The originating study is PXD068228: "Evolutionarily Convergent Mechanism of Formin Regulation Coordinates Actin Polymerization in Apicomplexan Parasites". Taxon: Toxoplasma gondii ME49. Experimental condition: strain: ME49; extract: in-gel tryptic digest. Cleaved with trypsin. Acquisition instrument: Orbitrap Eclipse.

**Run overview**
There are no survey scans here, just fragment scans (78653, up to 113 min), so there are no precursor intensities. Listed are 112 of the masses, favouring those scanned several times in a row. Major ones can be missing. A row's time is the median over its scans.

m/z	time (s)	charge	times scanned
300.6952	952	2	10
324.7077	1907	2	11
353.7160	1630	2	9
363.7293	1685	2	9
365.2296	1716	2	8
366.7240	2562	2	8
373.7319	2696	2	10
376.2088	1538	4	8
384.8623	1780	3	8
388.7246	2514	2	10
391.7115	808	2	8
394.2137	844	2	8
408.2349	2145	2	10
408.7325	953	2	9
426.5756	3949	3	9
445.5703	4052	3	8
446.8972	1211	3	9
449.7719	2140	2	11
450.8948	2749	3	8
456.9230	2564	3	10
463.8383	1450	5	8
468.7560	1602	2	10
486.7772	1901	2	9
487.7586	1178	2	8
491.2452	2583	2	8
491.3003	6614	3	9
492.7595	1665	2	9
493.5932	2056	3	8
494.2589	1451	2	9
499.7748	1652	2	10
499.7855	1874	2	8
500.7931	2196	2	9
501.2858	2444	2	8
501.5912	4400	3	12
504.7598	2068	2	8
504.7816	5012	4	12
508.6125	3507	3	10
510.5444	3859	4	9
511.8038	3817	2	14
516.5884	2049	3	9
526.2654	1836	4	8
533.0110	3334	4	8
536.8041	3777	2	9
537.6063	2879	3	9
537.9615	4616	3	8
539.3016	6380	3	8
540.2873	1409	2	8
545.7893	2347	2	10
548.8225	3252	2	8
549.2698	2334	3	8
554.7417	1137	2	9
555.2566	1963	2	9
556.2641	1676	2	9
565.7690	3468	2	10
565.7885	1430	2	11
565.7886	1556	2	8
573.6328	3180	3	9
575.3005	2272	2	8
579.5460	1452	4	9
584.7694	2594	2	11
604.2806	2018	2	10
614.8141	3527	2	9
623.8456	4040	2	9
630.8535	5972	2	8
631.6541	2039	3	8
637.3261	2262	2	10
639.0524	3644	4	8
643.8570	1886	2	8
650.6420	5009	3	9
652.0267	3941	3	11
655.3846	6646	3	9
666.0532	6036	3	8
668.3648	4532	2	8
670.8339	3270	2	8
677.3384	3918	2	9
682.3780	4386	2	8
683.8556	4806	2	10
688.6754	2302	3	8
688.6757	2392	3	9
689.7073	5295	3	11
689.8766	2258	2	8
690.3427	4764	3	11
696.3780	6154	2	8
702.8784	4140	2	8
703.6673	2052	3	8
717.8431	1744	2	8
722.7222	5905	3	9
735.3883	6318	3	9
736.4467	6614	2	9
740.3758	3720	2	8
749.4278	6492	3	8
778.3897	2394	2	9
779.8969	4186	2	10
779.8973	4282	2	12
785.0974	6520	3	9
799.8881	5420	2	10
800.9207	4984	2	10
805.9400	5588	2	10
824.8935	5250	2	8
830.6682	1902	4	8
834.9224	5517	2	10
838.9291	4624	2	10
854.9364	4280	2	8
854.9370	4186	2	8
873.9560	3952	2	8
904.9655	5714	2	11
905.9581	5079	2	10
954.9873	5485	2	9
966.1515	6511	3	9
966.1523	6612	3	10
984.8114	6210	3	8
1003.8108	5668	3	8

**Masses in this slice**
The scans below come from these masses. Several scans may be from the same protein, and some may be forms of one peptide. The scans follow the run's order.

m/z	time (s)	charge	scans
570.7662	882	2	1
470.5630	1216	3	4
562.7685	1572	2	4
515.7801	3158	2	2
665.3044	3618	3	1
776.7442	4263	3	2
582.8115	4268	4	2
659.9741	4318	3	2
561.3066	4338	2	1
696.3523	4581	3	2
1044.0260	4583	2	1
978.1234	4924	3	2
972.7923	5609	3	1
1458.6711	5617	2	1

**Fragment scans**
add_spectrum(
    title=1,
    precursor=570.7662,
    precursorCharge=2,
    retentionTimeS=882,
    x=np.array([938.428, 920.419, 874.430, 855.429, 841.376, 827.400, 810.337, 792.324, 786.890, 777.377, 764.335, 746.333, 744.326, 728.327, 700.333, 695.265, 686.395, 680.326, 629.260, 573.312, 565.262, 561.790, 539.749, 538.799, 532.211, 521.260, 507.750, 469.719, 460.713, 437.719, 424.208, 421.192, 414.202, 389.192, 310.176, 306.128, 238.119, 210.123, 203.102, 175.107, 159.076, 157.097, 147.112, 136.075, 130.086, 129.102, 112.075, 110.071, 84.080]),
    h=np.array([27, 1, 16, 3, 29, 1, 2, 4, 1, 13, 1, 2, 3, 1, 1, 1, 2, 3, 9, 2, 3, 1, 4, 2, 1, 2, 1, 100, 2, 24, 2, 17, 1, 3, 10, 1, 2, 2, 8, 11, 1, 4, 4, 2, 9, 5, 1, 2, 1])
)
Candidate: TTPPGM(+15.99)TEYK
P(correct): 0.99
Next best: nothing close
Peak annotations: 147.112 = y1, 310.176 = y2, 744.326 = y6, 841.376 = y7, 421.192 = y7(2+), 938.428 = y8, 469.719 = y8(2+), 203.102 = b2, 129.102 = y1-H2O, 130.086 = y1-NH3, 680.326 = y6-CH4SO, 777.377 = y7-CH4SO, 389.192 = y7-CH4SO(2+), 874.430 = y8-CH4SO, 920.419 = y8-H2O, 437.719 = y8-CH4SO(2+), 460.713 = y8-H2O(2+), 175.107 = a2, 532.211 = internal PGM(+15.99)TE, 629.260 = internal PPGM(+15.99)TE, 84.080 = imm(K-NH3), 136.075 = imm(Y)

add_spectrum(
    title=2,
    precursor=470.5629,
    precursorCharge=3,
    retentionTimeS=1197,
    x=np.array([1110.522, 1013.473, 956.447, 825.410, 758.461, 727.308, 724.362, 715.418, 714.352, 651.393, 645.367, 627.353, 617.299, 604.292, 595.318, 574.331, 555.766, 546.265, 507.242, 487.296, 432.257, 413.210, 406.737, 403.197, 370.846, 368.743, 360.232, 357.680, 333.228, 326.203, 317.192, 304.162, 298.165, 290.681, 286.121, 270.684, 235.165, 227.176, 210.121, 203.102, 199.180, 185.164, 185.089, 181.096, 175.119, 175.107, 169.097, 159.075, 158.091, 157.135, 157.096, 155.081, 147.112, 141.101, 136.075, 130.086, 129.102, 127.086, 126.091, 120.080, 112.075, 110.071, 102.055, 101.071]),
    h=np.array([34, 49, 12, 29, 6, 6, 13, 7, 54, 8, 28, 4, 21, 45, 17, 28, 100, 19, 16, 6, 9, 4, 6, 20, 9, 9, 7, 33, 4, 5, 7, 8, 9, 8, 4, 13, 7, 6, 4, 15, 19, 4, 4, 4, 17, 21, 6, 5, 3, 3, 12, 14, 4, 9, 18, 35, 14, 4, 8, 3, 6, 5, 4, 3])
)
Relative to scan 1, the neutral mass is about 269.15 Da heavier. Recurring here: that scan's b2. Shifted by that mass, divided by the ion's charge: scan 1's y6 to 1013.473 (y8 here), y7 to 1110.522 (y9 here), y7(2+) to 555.766 (y9(2+) here), y8(2+) to 604.292 (y10(2+) here).
Candidate: TTPPGMTEYKER
P(correct): 0.99
Next best: nothing close
Peak annotations: 175.119 = y1, 304.162 = y2, 432.257 = y3, 595.318 = y4, 298.165 = y4(2+), 724.362 = y5, 825.410 = y6, 413.210 = y6(2+), 956.447 = y7, 1013.473 = y8, 507.242 = y8(2+), 1110.522 = y9, 555.766 = y9(2+), 370.846 = y9(3+), 604.292 = y10(2+), 403.197 = y10(3+), 203.102 = b2, 158.091 = y1-NH3, 185.089 = b2-H2O, 175.107 = a2, 127.086 = internal PG-CO, 155.081 = internal PG, 286.121 = internal PGM, 102.055 = imm(E), 136.075 = imm(Y)

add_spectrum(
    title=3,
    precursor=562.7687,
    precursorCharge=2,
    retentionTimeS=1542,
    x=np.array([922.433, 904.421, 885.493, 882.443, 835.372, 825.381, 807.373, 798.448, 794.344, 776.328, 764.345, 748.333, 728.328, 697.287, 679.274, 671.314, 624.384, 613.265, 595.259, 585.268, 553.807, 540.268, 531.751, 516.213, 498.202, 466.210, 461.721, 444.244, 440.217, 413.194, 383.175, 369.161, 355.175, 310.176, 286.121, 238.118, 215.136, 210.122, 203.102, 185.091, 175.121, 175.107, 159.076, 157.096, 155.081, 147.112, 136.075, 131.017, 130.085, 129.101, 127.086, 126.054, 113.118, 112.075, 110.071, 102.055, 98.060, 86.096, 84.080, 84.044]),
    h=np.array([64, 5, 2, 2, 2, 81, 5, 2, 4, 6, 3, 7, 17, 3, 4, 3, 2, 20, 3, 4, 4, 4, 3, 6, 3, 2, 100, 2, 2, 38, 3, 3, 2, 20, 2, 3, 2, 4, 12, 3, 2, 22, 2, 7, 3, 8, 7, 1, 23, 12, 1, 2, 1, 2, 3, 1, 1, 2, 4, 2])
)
Against scan 1, the neutral mass is about 16.00 Da lighter. The peaks in common include that scan's b2, y1 and y2. Shifted by that mass, divided by the ion's charge: scan 1's y6 to 728.328, y7 to 825.381, y7(2+) to 413.194, y8 to 922.433, y8(2+) to 461.721.
Candidate: TTPPGMTEYK
P(correct): 0.99
Next best: nothing close
Peak annotations: 147.112 = y1, 310.176 = y2, 540.268 = y4, 728.328 = y6, 825.381 = y7, 413.194 = y7(2+), 922.433 = y8, 461.721 = y8(2+), 203.102 = b2, 585.268 = b6, 129.101 = y1-H2O, 130.085 = y1-NH3, 807.373 = y7-H2O, 904.421 = y8-H2O, 185.091 = b2-H2O, 175.107 = a2, 127.086 = internal PG-CO, 155.081 = internal PG, 286.121 = internal PGM, 383.175 = internal PPGM, 516.213 = internal PGMTE, 613.265 = internal PPGMTE, 679.274 = internal PGMTEY, 84.044 = imm(E-H2O), 84.080 = imm(K-NH3), 102.055 = imm(E), 136.075 = imm(Y)

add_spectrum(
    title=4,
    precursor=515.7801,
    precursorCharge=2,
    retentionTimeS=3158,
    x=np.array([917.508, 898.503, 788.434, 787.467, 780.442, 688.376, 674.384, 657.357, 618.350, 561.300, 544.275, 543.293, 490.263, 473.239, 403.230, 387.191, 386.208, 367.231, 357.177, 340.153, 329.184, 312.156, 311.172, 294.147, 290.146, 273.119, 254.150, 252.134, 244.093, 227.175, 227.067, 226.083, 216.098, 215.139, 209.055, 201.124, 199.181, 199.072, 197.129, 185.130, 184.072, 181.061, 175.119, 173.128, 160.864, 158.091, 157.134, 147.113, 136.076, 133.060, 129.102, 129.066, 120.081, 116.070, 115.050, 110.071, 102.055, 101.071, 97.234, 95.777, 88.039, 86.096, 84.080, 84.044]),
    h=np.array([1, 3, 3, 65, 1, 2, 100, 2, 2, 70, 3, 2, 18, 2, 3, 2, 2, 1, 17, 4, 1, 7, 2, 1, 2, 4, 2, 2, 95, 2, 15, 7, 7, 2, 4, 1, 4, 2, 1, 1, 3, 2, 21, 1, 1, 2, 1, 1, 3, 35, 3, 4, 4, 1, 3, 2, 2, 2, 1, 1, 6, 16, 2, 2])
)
Candidate: DQIIASLDR
P(correct): 0.99
Next best: nothing close
Peak annotations: 175.119 = y1, 290.146 = y2, 403.230 = y3, 490.263 = y4, 561.300 = y5, 674.384 = y6, 787.467 = y7, 244.093 = b2, 357.177 = b3, 158.091 = y1-NH3, 273.119 = y2-NH3, 386.208 = y3-NH3, 473.239 = y4-NH3, 543.293 = y5-H2O, 544.275 = y5-NH3, 657.357 = y6-NH3, 898.503 = y8-NH3, 226.083 = b2-H2O, 227.067 = b2-NH3, 340.153 = b3-NH3, 88.039 = a1, 216.098 = a2, 329.184 = a3, 157.134 = internal IA-CO, 173.128 = internal SL-CO, 185.130 = internal IA, 199.181 = internal II-CO, 201.124 = internal SL, 227.175 = internal II, 84.044 = imm(Q-NH3), 86.096 = imm(L/I), 101.071 = imm(Q)

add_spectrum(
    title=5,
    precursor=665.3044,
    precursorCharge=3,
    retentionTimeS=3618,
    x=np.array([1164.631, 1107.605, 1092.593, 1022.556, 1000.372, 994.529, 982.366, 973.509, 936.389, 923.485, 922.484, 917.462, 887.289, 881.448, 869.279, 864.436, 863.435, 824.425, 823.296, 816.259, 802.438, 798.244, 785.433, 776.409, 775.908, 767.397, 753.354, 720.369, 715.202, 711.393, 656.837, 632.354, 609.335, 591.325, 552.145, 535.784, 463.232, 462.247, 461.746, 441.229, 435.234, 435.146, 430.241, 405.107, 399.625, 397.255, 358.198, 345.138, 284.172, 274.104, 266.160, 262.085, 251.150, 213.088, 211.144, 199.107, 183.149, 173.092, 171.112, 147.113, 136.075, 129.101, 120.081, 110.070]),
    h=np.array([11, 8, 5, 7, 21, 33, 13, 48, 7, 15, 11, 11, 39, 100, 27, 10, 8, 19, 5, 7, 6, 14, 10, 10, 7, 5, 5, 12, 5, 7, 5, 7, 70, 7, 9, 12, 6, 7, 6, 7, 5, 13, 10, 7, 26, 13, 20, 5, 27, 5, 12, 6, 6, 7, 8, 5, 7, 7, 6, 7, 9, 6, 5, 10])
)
Candidate: C(+57.02)EDM(+15.99)YTALIGSQPDIHK
P(correct): 0.99
Next best: nothing close
Peak annotations: 147.113 = y1, 284.172 = y2, 397.255 = y3, 609.335 = y5, 824.425 = y7, 881.448 = y8, 441.229 = y8(2+), 994.529 = y9, 1107.605 = y10, 405.107 = b3, 552.145 = b4, 715.202 = b5, 816.259 = b6, 887.289 = b7, 1000.372 = b8, 129.101 = y1-H2O, 266.160 = y2-H2O, 591.325 = y5-H2O, 720.369 = y6-NH3, 863.435 = y8-H2O, 798.244 = b6-H2O, 823.296 = b7-CH4SO, 869.279 = b7-H2O, 982.366 = b8-H2O, 262.085 = a2, 171.112 = internal IG, 213.088 = internal PD, 251.150 = internal IH, 463.232 = internal PDIH, 110.070 = imm(H), 136.075 = imm(Y)
Likely also present: ATGDVESAVAAVHANVAPGTR (3+), giving 173.092 = b2, 345.138 = b4, 430.241 = y4, 922.484 = y9, 1092.593 = y11

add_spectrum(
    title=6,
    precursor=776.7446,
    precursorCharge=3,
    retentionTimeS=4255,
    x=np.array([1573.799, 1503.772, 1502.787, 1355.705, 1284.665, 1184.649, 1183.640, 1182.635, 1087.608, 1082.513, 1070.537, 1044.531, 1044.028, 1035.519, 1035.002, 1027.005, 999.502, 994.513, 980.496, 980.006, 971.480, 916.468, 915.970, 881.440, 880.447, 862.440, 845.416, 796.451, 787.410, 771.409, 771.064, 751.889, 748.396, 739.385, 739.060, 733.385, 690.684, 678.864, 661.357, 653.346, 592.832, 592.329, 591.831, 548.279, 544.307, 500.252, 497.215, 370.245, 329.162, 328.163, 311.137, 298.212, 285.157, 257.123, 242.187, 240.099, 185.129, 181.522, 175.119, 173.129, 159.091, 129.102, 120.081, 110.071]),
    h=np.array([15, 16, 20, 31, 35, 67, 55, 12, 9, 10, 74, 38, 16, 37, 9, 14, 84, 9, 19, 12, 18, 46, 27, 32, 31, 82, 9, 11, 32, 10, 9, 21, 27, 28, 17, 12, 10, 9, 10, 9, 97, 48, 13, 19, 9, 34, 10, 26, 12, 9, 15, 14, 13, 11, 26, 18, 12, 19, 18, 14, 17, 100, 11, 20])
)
Candidate: LKQQAWAFATLAHNSLNSATR
P(correct): 0.99
Next best: nothing close
Peak annotations: 175.119 = y1, 548.279 = y5, 661.357 = y6, 748.396 = y7, 862.440 = y8, 999.502 = y9, 500.252 = y9(2+), 1070.537 = y10, 1183.640 = y11, 1284.665 = y12, 1355.705 = y13, 1502.787 = y14, 751.889 = y14(2+), 1573.799 = y15, 787.410 = y15(2+), 880.447 = y16(2+), 915.970 = y17(2+), 980.006 = y18(2+), 1044.028 = y19(2+), 242.187 = b2, 370.245 = b3, 845.416 = y8-NH3, 971.480 = y18-NH3(2+), 1035.519 = y19-NH3(2+), 771.064 = precursor-NH3(3+), 185.129 = internal LA, 257.123 = internal QQ, 328.163 = internal QQA, 329.162 = internal AWA, 110.071 = imm(H), 120.081 = imm(F), 159.091 = imm(W), 916.468 = y17(2+) M+1, 1044.531 = y19(2+) M+1, 1184.649 = y11 M+1

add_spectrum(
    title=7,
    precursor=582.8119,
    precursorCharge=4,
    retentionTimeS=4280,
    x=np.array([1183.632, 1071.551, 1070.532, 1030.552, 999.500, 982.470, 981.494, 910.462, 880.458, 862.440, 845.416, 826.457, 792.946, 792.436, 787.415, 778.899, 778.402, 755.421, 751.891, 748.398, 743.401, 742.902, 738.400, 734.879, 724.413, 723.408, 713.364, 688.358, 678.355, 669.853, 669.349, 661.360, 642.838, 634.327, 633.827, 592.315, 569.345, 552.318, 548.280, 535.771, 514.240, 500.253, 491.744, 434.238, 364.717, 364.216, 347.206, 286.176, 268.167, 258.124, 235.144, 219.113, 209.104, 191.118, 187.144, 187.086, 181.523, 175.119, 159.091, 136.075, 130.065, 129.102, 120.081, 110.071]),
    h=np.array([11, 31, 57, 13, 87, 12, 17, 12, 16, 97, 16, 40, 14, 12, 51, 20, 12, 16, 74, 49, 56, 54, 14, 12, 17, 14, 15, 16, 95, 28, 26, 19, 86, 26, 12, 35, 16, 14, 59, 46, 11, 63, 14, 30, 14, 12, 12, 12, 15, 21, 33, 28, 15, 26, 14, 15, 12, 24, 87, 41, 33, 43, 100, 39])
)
The same neutral mass as scan 6, at another charge and at about the same time. The peaks in common include that scan's y8, y9, y9(2+), y10, y11, y14(2+), y15(2+) and y16(2+).
Candidate: LKQQAWAFATLAHNSLNSATR
P(correct): 0.99
Next best: nothing close
Peak annotations: 175.119 = y1, 347.206 = y3, 434.238 = y4, 548.280 = y5, 661.360 = y6, 748.398 = y7, 862.440 = y8, 999.500 = y9, 500.253 = y9(2+), 1070.532 = y10, 535.771 = y10(2+), 1183.632 = y11, 592.315 = y11(2+), 642.838 = y12(2+), 678.355 = y13(2+), 751.891 = y14(2+), 787.415 = y15(2+), 880.458 = y16(2+), 569.345 = b5, 755.421 = b6, 826.457 = b7, 845.416 = y8-NH3, 981.494 = y9-H2O, 982.470 = y9-NH3, 491.744 = y9-NH3(2+), 633.827 = y12-H2O(2+), 634.327 = y12-NH3(2+), 669.349 = y13-H2O(2+), 778.402 = y15-H2O(2+), 778.899 = y15-NH3(2+), 552.318 = b5-NH3, 738.400 = b6-NH3, 191.118 = internal AF-CO, 209.104 = internal AH, 219.113 = internal AF, 258.124 = internal AW, 268.167 = internal ATL-H2O, 286.176 = internal ATL, 514.240 = internal QQAW, 110.071 = imm(H), 120.081 = imm(F), 159.091 = imm(W), 669.853 = y13-H2O(2+) M+1

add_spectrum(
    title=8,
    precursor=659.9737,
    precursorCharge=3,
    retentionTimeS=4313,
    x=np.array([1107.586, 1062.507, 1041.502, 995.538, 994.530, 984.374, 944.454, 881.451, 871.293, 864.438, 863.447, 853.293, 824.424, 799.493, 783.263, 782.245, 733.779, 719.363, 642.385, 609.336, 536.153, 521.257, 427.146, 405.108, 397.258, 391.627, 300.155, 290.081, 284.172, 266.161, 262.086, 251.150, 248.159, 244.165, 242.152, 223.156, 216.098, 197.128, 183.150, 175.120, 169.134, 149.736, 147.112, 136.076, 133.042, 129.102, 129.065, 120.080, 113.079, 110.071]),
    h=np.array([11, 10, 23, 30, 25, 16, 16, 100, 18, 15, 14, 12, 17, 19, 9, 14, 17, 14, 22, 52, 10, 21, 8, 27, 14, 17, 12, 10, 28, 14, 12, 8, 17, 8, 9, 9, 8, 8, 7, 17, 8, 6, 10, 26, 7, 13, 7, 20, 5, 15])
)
Relative to scan 5, the neutral mass is about 15.99 Da lighter. Recurring here: scan 5's b3, y1, y2, y3, y5, y7, y8 and y9. Shifted by that mass: that scan's b4 to 536.153, b7 to 871.293, b8 to 984.374.
Candidate: C(+57.02)EDMYTALIGSQPDIHK
P(correct): 0.99
Next best: nothing close
Peak annotations: 147.112 = y1, 284.172 = y2, 397.258 = y3, 609.336 = y5, 824.424 = y7, 881.451 = y8, 994.530 = y9, 290.081 = b2, 405.108 = b3, 536.153 = b4, 871.293 = b7, 984.374 = b8, 129.102 = y1-H2O, 266.161 = y2-H2O, 863.447 = y8-H2O, 782.245 = b6-H2O, 853.293 = b7-H2O, 133.042 = a1, 262.086 = a2, 216.098 = internal SQ, 223.156 = internal IH-CO, 251.150 = internal IH, 110.071 = imm(H), 136.076 = imm(Y), 995.538 = y9 M+1

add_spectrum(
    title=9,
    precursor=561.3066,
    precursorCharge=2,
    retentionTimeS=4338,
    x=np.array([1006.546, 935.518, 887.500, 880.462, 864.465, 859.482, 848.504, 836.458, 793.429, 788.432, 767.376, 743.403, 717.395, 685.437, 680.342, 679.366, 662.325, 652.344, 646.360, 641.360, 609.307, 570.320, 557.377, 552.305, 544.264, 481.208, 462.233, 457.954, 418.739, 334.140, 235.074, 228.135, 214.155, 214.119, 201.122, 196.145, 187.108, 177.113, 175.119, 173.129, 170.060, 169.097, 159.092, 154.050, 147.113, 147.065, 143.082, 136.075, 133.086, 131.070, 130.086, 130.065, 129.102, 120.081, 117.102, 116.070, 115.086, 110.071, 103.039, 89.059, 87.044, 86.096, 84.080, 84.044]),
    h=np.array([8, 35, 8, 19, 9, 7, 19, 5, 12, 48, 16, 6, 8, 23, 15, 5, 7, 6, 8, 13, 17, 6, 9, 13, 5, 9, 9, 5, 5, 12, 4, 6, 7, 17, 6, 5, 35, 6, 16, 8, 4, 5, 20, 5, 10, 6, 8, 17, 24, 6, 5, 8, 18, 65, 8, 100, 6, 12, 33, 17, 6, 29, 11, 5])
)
Candidate: AAALKDAFFAP
P(correct): 0.90
Next best: nothing close
Peak annotations: 116.070 = y1, 187.108 = y2, 143.082 = b2, 214.119 = b3, 570.320 = b6, 641.360 = b7, 788.432 = b8, 1006.546 = b10, 169.097 = y2-H2O, 115.086 = a2, 552.305 = precursor-H2O(2+), 334.140 = internal DAF, 462.233 = internal KDAF, 481.208 = internal DAFF, 84.080 = imm(K-NH3), 86.096 = imm(L/I), 120.081 = imm(F)

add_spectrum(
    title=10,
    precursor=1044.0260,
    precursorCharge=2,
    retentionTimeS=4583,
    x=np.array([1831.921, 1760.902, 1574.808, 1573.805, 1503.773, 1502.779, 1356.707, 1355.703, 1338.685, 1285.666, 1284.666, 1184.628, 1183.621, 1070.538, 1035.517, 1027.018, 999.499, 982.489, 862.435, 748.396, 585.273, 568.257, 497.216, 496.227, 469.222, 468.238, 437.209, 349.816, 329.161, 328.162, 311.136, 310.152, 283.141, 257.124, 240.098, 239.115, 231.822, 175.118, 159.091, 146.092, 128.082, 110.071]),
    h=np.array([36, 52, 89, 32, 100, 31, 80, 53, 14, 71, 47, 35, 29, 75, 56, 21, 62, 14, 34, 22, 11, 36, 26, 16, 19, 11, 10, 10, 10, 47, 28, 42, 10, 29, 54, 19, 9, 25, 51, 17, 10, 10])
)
Compared with scan 6, the neutral mass is about 241.17 Da lighter. The peaks in common include scan 6's y8, y9, y10, y11, y12, y13, y14 and y15.
Candidate: QQAWAFATLAHNSLNSATR
P(correct): 0.99
Next best: nothing close
Peak annotations: 175.118 = y1, 748.396 = y7, 862.435 = y8, 999.499 = y9, 1070.538 = y10, 1183.621 = y11, 1284.666 = y12, 1355.703 = y13, 1502.779 = y14, 1573.805 = y15, 257.124 = b2, 328.162 = b3, 585.273 = b5, 1338.685 = y13-NH3, 239.115 = b2-H2O, 240.098 = b2-NH3, 310.152 = b3-H2O, 311.136 = b3-NH3, 496.227 = b4-H2O, 497.216 = b4-NH3, 568.257 = b5-NH3, 1035.517 = precursor-NH3(2+), 329.161 = internal AWA, 110.071 = imm(H), 159.091 = imm(W), 1184.628 = y11 M+1, 1285.666 = y12 M+1, 1356.707 = y13 M+1

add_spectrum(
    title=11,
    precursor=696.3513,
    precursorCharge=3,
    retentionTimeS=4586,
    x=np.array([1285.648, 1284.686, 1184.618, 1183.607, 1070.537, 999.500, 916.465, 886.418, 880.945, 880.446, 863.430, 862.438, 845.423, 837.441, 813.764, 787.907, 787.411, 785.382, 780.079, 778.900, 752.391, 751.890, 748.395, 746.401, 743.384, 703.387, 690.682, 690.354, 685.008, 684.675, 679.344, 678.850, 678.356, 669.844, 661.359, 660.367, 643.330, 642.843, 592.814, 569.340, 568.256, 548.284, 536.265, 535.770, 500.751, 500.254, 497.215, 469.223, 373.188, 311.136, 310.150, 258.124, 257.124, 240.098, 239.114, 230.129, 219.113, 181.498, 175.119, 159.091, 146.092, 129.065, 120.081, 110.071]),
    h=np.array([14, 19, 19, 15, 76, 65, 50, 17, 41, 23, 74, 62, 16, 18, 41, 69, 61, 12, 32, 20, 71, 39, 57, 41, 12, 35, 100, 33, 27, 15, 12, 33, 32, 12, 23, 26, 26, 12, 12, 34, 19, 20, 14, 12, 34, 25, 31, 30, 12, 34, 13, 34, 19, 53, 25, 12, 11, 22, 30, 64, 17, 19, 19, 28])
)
Same neutral mass as scan 10, at another charge and at about the same time. The peaks in common include that scan's b2, y1, y7, y8, y9, y10, y11 and y12.
Candidate: QQAWAFATLAHNSLNSATR
P(correct): 0.99
Next best: nothing close
Peak annotations: 175.119 = y1, 548.284 = y5, 661.359 = y6, 748.395 = y7, 862.438 = y8, 999.500 = y9, 500.254 = y9(2+), 1070.537 = y10, 535.770 = y10(2+), 1183.607 = y11, 1284.686 = y12, 642.843 = y12(2+), 678.356 = y13(2+), 751.890 = y14(2+), 787.411 = y15(2+), 880.446 = y16(2+), 257.124 = b2, 845.423 = y8-NH3, 669.844 = y13-NH3(2+), 743.384 = y14-NH3(2+), 778.900 = y15-NH3(2+), 239.114 = b2-H2O, 240.098 = b2-NH3, 310.150 = b3-H2O, 311.136 = b3-NH3, 497.215 = b4-NH3, 568.256 = b5-NH3, 785.382 = b7-H2O, 886.418 = b8-H2O, 690.354 = precursor-H2O(3+), 690.682 = precursor-NH3(3+), 219.113 = internal AF, 230.129 = internal AW-CO, 258.124 = internal AW, 110.071 = imm(H), 120.081 = imm(F), 159.091 = imm(W), 787.907 = y15(2+) M+1, 880.945 = y16(2+) M+1, 1184.618 = y11 M+1

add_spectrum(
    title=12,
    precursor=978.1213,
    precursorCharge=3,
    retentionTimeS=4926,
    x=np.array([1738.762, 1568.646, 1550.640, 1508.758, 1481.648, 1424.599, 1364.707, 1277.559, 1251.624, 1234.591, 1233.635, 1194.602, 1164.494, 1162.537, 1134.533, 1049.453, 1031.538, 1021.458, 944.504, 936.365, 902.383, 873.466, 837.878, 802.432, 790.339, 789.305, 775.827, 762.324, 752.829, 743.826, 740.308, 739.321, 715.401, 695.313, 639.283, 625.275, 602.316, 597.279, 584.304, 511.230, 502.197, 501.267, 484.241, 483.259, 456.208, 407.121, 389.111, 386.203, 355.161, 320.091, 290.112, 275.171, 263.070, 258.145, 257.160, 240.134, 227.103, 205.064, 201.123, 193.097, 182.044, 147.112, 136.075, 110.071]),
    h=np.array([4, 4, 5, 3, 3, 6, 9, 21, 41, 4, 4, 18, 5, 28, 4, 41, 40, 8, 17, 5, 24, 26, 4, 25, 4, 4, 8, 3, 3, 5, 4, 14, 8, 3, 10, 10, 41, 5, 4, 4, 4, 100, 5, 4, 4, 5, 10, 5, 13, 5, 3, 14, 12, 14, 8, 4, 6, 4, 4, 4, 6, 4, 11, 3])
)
Candidate: IDC(+57.02)VHNYFIDM(+15.99)GSLGYSAASITPEQK
P(correct): 0.99
Next best: nothing close
Peak annotations: 147.112 = y1, 275.171 = y2, 501.267 = y4, 602.316 = y5, 715.401 = y6, 802.432 = y7, 873.466 = y8, 944.504 = y9, 1031.538 = y10, 1194.602 = y11, 1251.624 = y12, 1364.707 = y13, 1508.758 = y15, 625.275 = b5, 739.321 = b6, 902.383 = b7, 1049.453 = b8, 1162.537 = b9, 1277.559 = b10, 639.283 = b10(2+), 1424.599 = b11, 1568.646 = b13, 1738.762 = b15, 257.160 = y2-H2O, 258.145 = y2-NH3, 386.203 = y3-H2O, 483.259 = y4-H2O, 484.241 = y4-NH3, 584.304 = y5-H2O, 1234.591 = y12-NH3, 1550.640 = b13-H2O, 775.827 = b13-H2O(2+), 201.123 = a2, 597.279 = a5, 1021.458 = a8, 205.064 = internal M(+15.99)G, 227.103 = internal PE, 263.070 = internal DM(+15.99), 320.091 = internal DM(+15.99)G, 355.161 = internal PEQ, 407.121 = internal DM(+15.99)GS, 456.208 = internal TPEQ, 110.071 = imm(H), 136.075 = imm(Y)

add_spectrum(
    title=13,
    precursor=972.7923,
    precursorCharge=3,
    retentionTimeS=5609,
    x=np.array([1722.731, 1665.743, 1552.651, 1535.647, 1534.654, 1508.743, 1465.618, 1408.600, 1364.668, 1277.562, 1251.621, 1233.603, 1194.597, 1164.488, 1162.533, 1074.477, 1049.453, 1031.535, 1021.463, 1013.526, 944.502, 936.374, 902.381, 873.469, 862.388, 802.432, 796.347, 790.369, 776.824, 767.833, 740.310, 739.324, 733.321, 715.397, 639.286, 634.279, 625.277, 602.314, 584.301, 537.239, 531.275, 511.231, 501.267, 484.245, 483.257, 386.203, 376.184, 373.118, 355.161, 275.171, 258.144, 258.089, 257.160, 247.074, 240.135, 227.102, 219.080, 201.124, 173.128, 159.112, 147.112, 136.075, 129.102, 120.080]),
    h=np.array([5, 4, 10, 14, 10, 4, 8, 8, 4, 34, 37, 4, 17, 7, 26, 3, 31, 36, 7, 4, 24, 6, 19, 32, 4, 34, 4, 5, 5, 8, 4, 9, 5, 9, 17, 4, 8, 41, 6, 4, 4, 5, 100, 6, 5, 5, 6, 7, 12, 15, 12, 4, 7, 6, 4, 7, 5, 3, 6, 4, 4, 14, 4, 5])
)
Compared with scan 12, this peptide measures about 15.99 Da lighter. Recurring here: that scan's y6, y7, y8, y9, y10, y11, y12 and y15. Shifted by that mass: scan 12's b11 to 1408.600, b13 to 1552.651.
Candidate: IDC(+57.02)VHNYFIDMGSLGYSAASITPEQK
P(correct): 0.99
Next best: nothing close
Peak annotations: 147.112 = y1, 275.171 = y2, 501.267 = y4, 602.314 = y5, 715.397 = y6, 802.432 = y7, 873.469 = y8, 944.502 = y9, 1031.535 = y10, 1194.597 = y11, 1251.621 = y12, 1508.743 = y15, 625.277 = b5, 739.324 = b6, 902.381 = b7, 1049.453 = b8, 1162.533 = b9, 1277.562 = b10, 639.286 = b10(2+), 1408.600 = b11, 1465.618 = b12, 733.321 = b12(2+), 1552.651 = b13, 776.824 = b13(2+), 1665.743 = b14, 129.102 = y1-H2O, 257.160 = y2-H2O, 258.144 = y2-NH3, 386.203 = y3-H2O, 483.257 = y4-H2O, 484.245 = y4-NH3, 584.301 = y5-H2O, 1013.526 = y10-H2O, 1233.603 = y12-H2O, 1534.654 = b13-H2O, 767.833 = b13-H2O(2+), 201.124 = a2, 219.080 = internal DM-CO, 227.102 = internal PE, 247.074 = internal DM, 355.161 = internal PEQ, 376.184 = internal FID, 120.080 = imm(F), 136.075 = imm(Y), 1535.647 = b13-H2O M+1

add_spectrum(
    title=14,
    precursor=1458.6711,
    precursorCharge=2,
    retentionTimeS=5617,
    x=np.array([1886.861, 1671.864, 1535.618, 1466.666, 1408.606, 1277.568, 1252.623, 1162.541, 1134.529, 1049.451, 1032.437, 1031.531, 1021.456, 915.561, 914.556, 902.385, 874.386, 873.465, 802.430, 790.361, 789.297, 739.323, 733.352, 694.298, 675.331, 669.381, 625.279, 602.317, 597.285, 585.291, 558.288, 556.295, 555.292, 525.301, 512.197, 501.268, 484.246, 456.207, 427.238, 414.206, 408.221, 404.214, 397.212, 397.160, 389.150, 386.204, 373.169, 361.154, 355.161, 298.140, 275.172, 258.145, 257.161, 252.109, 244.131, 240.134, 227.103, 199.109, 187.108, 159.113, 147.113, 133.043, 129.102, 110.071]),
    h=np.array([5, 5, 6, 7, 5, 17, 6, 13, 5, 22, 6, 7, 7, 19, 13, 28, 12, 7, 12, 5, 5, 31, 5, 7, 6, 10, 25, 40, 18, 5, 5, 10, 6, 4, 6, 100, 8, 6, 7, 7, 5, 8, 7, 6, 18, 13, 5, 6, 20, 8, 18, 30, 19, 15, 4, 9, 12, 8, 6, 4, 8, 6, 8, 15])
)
The same neutral mass as scan 13, in a different charge state and at about the same time. The peaks in common include scan 13's b11, y1, y2, y4, y5, y7, y8 and y10.
Candidate: IDC(+57.02)VHNYFIDMGSLGYSAASITPEQK
P(correct): 0.90
Next best: nothing close
Peak annotations: 147.113 = y1, 275.172 = y2, 404.214 = y3, 501.268 = y4, 602.317 = y5, 802.430 = y7, 873.465 = y8, 1031.531 = y10, 389.150 = b3, 625.279 = b5, 739.323 = b6, 902.385 = b7, 1049.451 = b8, 1162.541 = b9, 1277.568 = b10, 1408.606 = b11, 129.102 = y1-H2O, 257.161 = y2-H2O, 258.145 = y2-NH3, 386.204 = y3-H2O, 484.246 = y4-NH3, 585.291 = y5-NH3, 1032.437 = b8-NH3, 1535.618 = b13-NH3, 361.154 = a3, 597.285 = a5, 874.386 = a7, 1021.456 = a8, 199.109 = internal TP, 227.103 = internal PE, 252.109 = internal HN, 355.161 = internal PEQ, 456.207 = internal TPEQ, 512.197 = internal DC(+57.02)VH, 110.071 = imm(H), 133.043 = imm(C(cam))

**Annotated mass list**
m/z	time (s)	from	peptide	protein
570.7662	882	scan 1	TTPPGM(+15.99)TEYK	RON3
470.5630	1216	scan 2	TTPPGMTEYKER	RON3
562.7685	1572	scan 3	TTPPGMTEYK	RON3
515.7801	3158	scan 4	DQIIASLDR	RON3
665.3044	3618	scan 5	C(+57.02)EDM(+15.99)YTALIGSQPDIHK	RON3
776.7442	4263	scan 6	LKQQAWAFATLAHNSLNSATR	RON3
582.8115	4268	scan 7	LKQQAWAFATLAHNSLNSATR	RON3
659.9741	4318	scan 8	C(+57.02)EDMYTALIGSQPDIHK	RON3
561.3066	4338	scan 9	AAALKDAFFAP	RON3
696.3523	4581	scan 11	QQAWAFATLAHNSLNSATR	RON3
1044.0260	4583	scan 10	QQAWAFATLAHNSLNSATR	RON3
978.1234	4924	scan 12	IDC(+57.02)VHNYFIDM(+15.99)GSLGYSAASITPEQK	RON3
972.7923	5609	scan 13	IDC(+57.02)VHNYFIDMGSLGYSAASITPEQK	RON3
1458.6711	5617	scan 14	IDC(+57.02)VHNYFIDMGSLGYSAASITPEQK	RON3

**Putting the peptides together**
- Scans 1, 2, 3, 4, 5, 6, 7, 8, 9, 10, 11, 12, 13 and 14: 8 peptides of Rhoptry neck protein RON3 (RON3, S8EX30). These scans cover residues 1756-1790, 1796-1833 and 1936-1958 of its 1958 residues.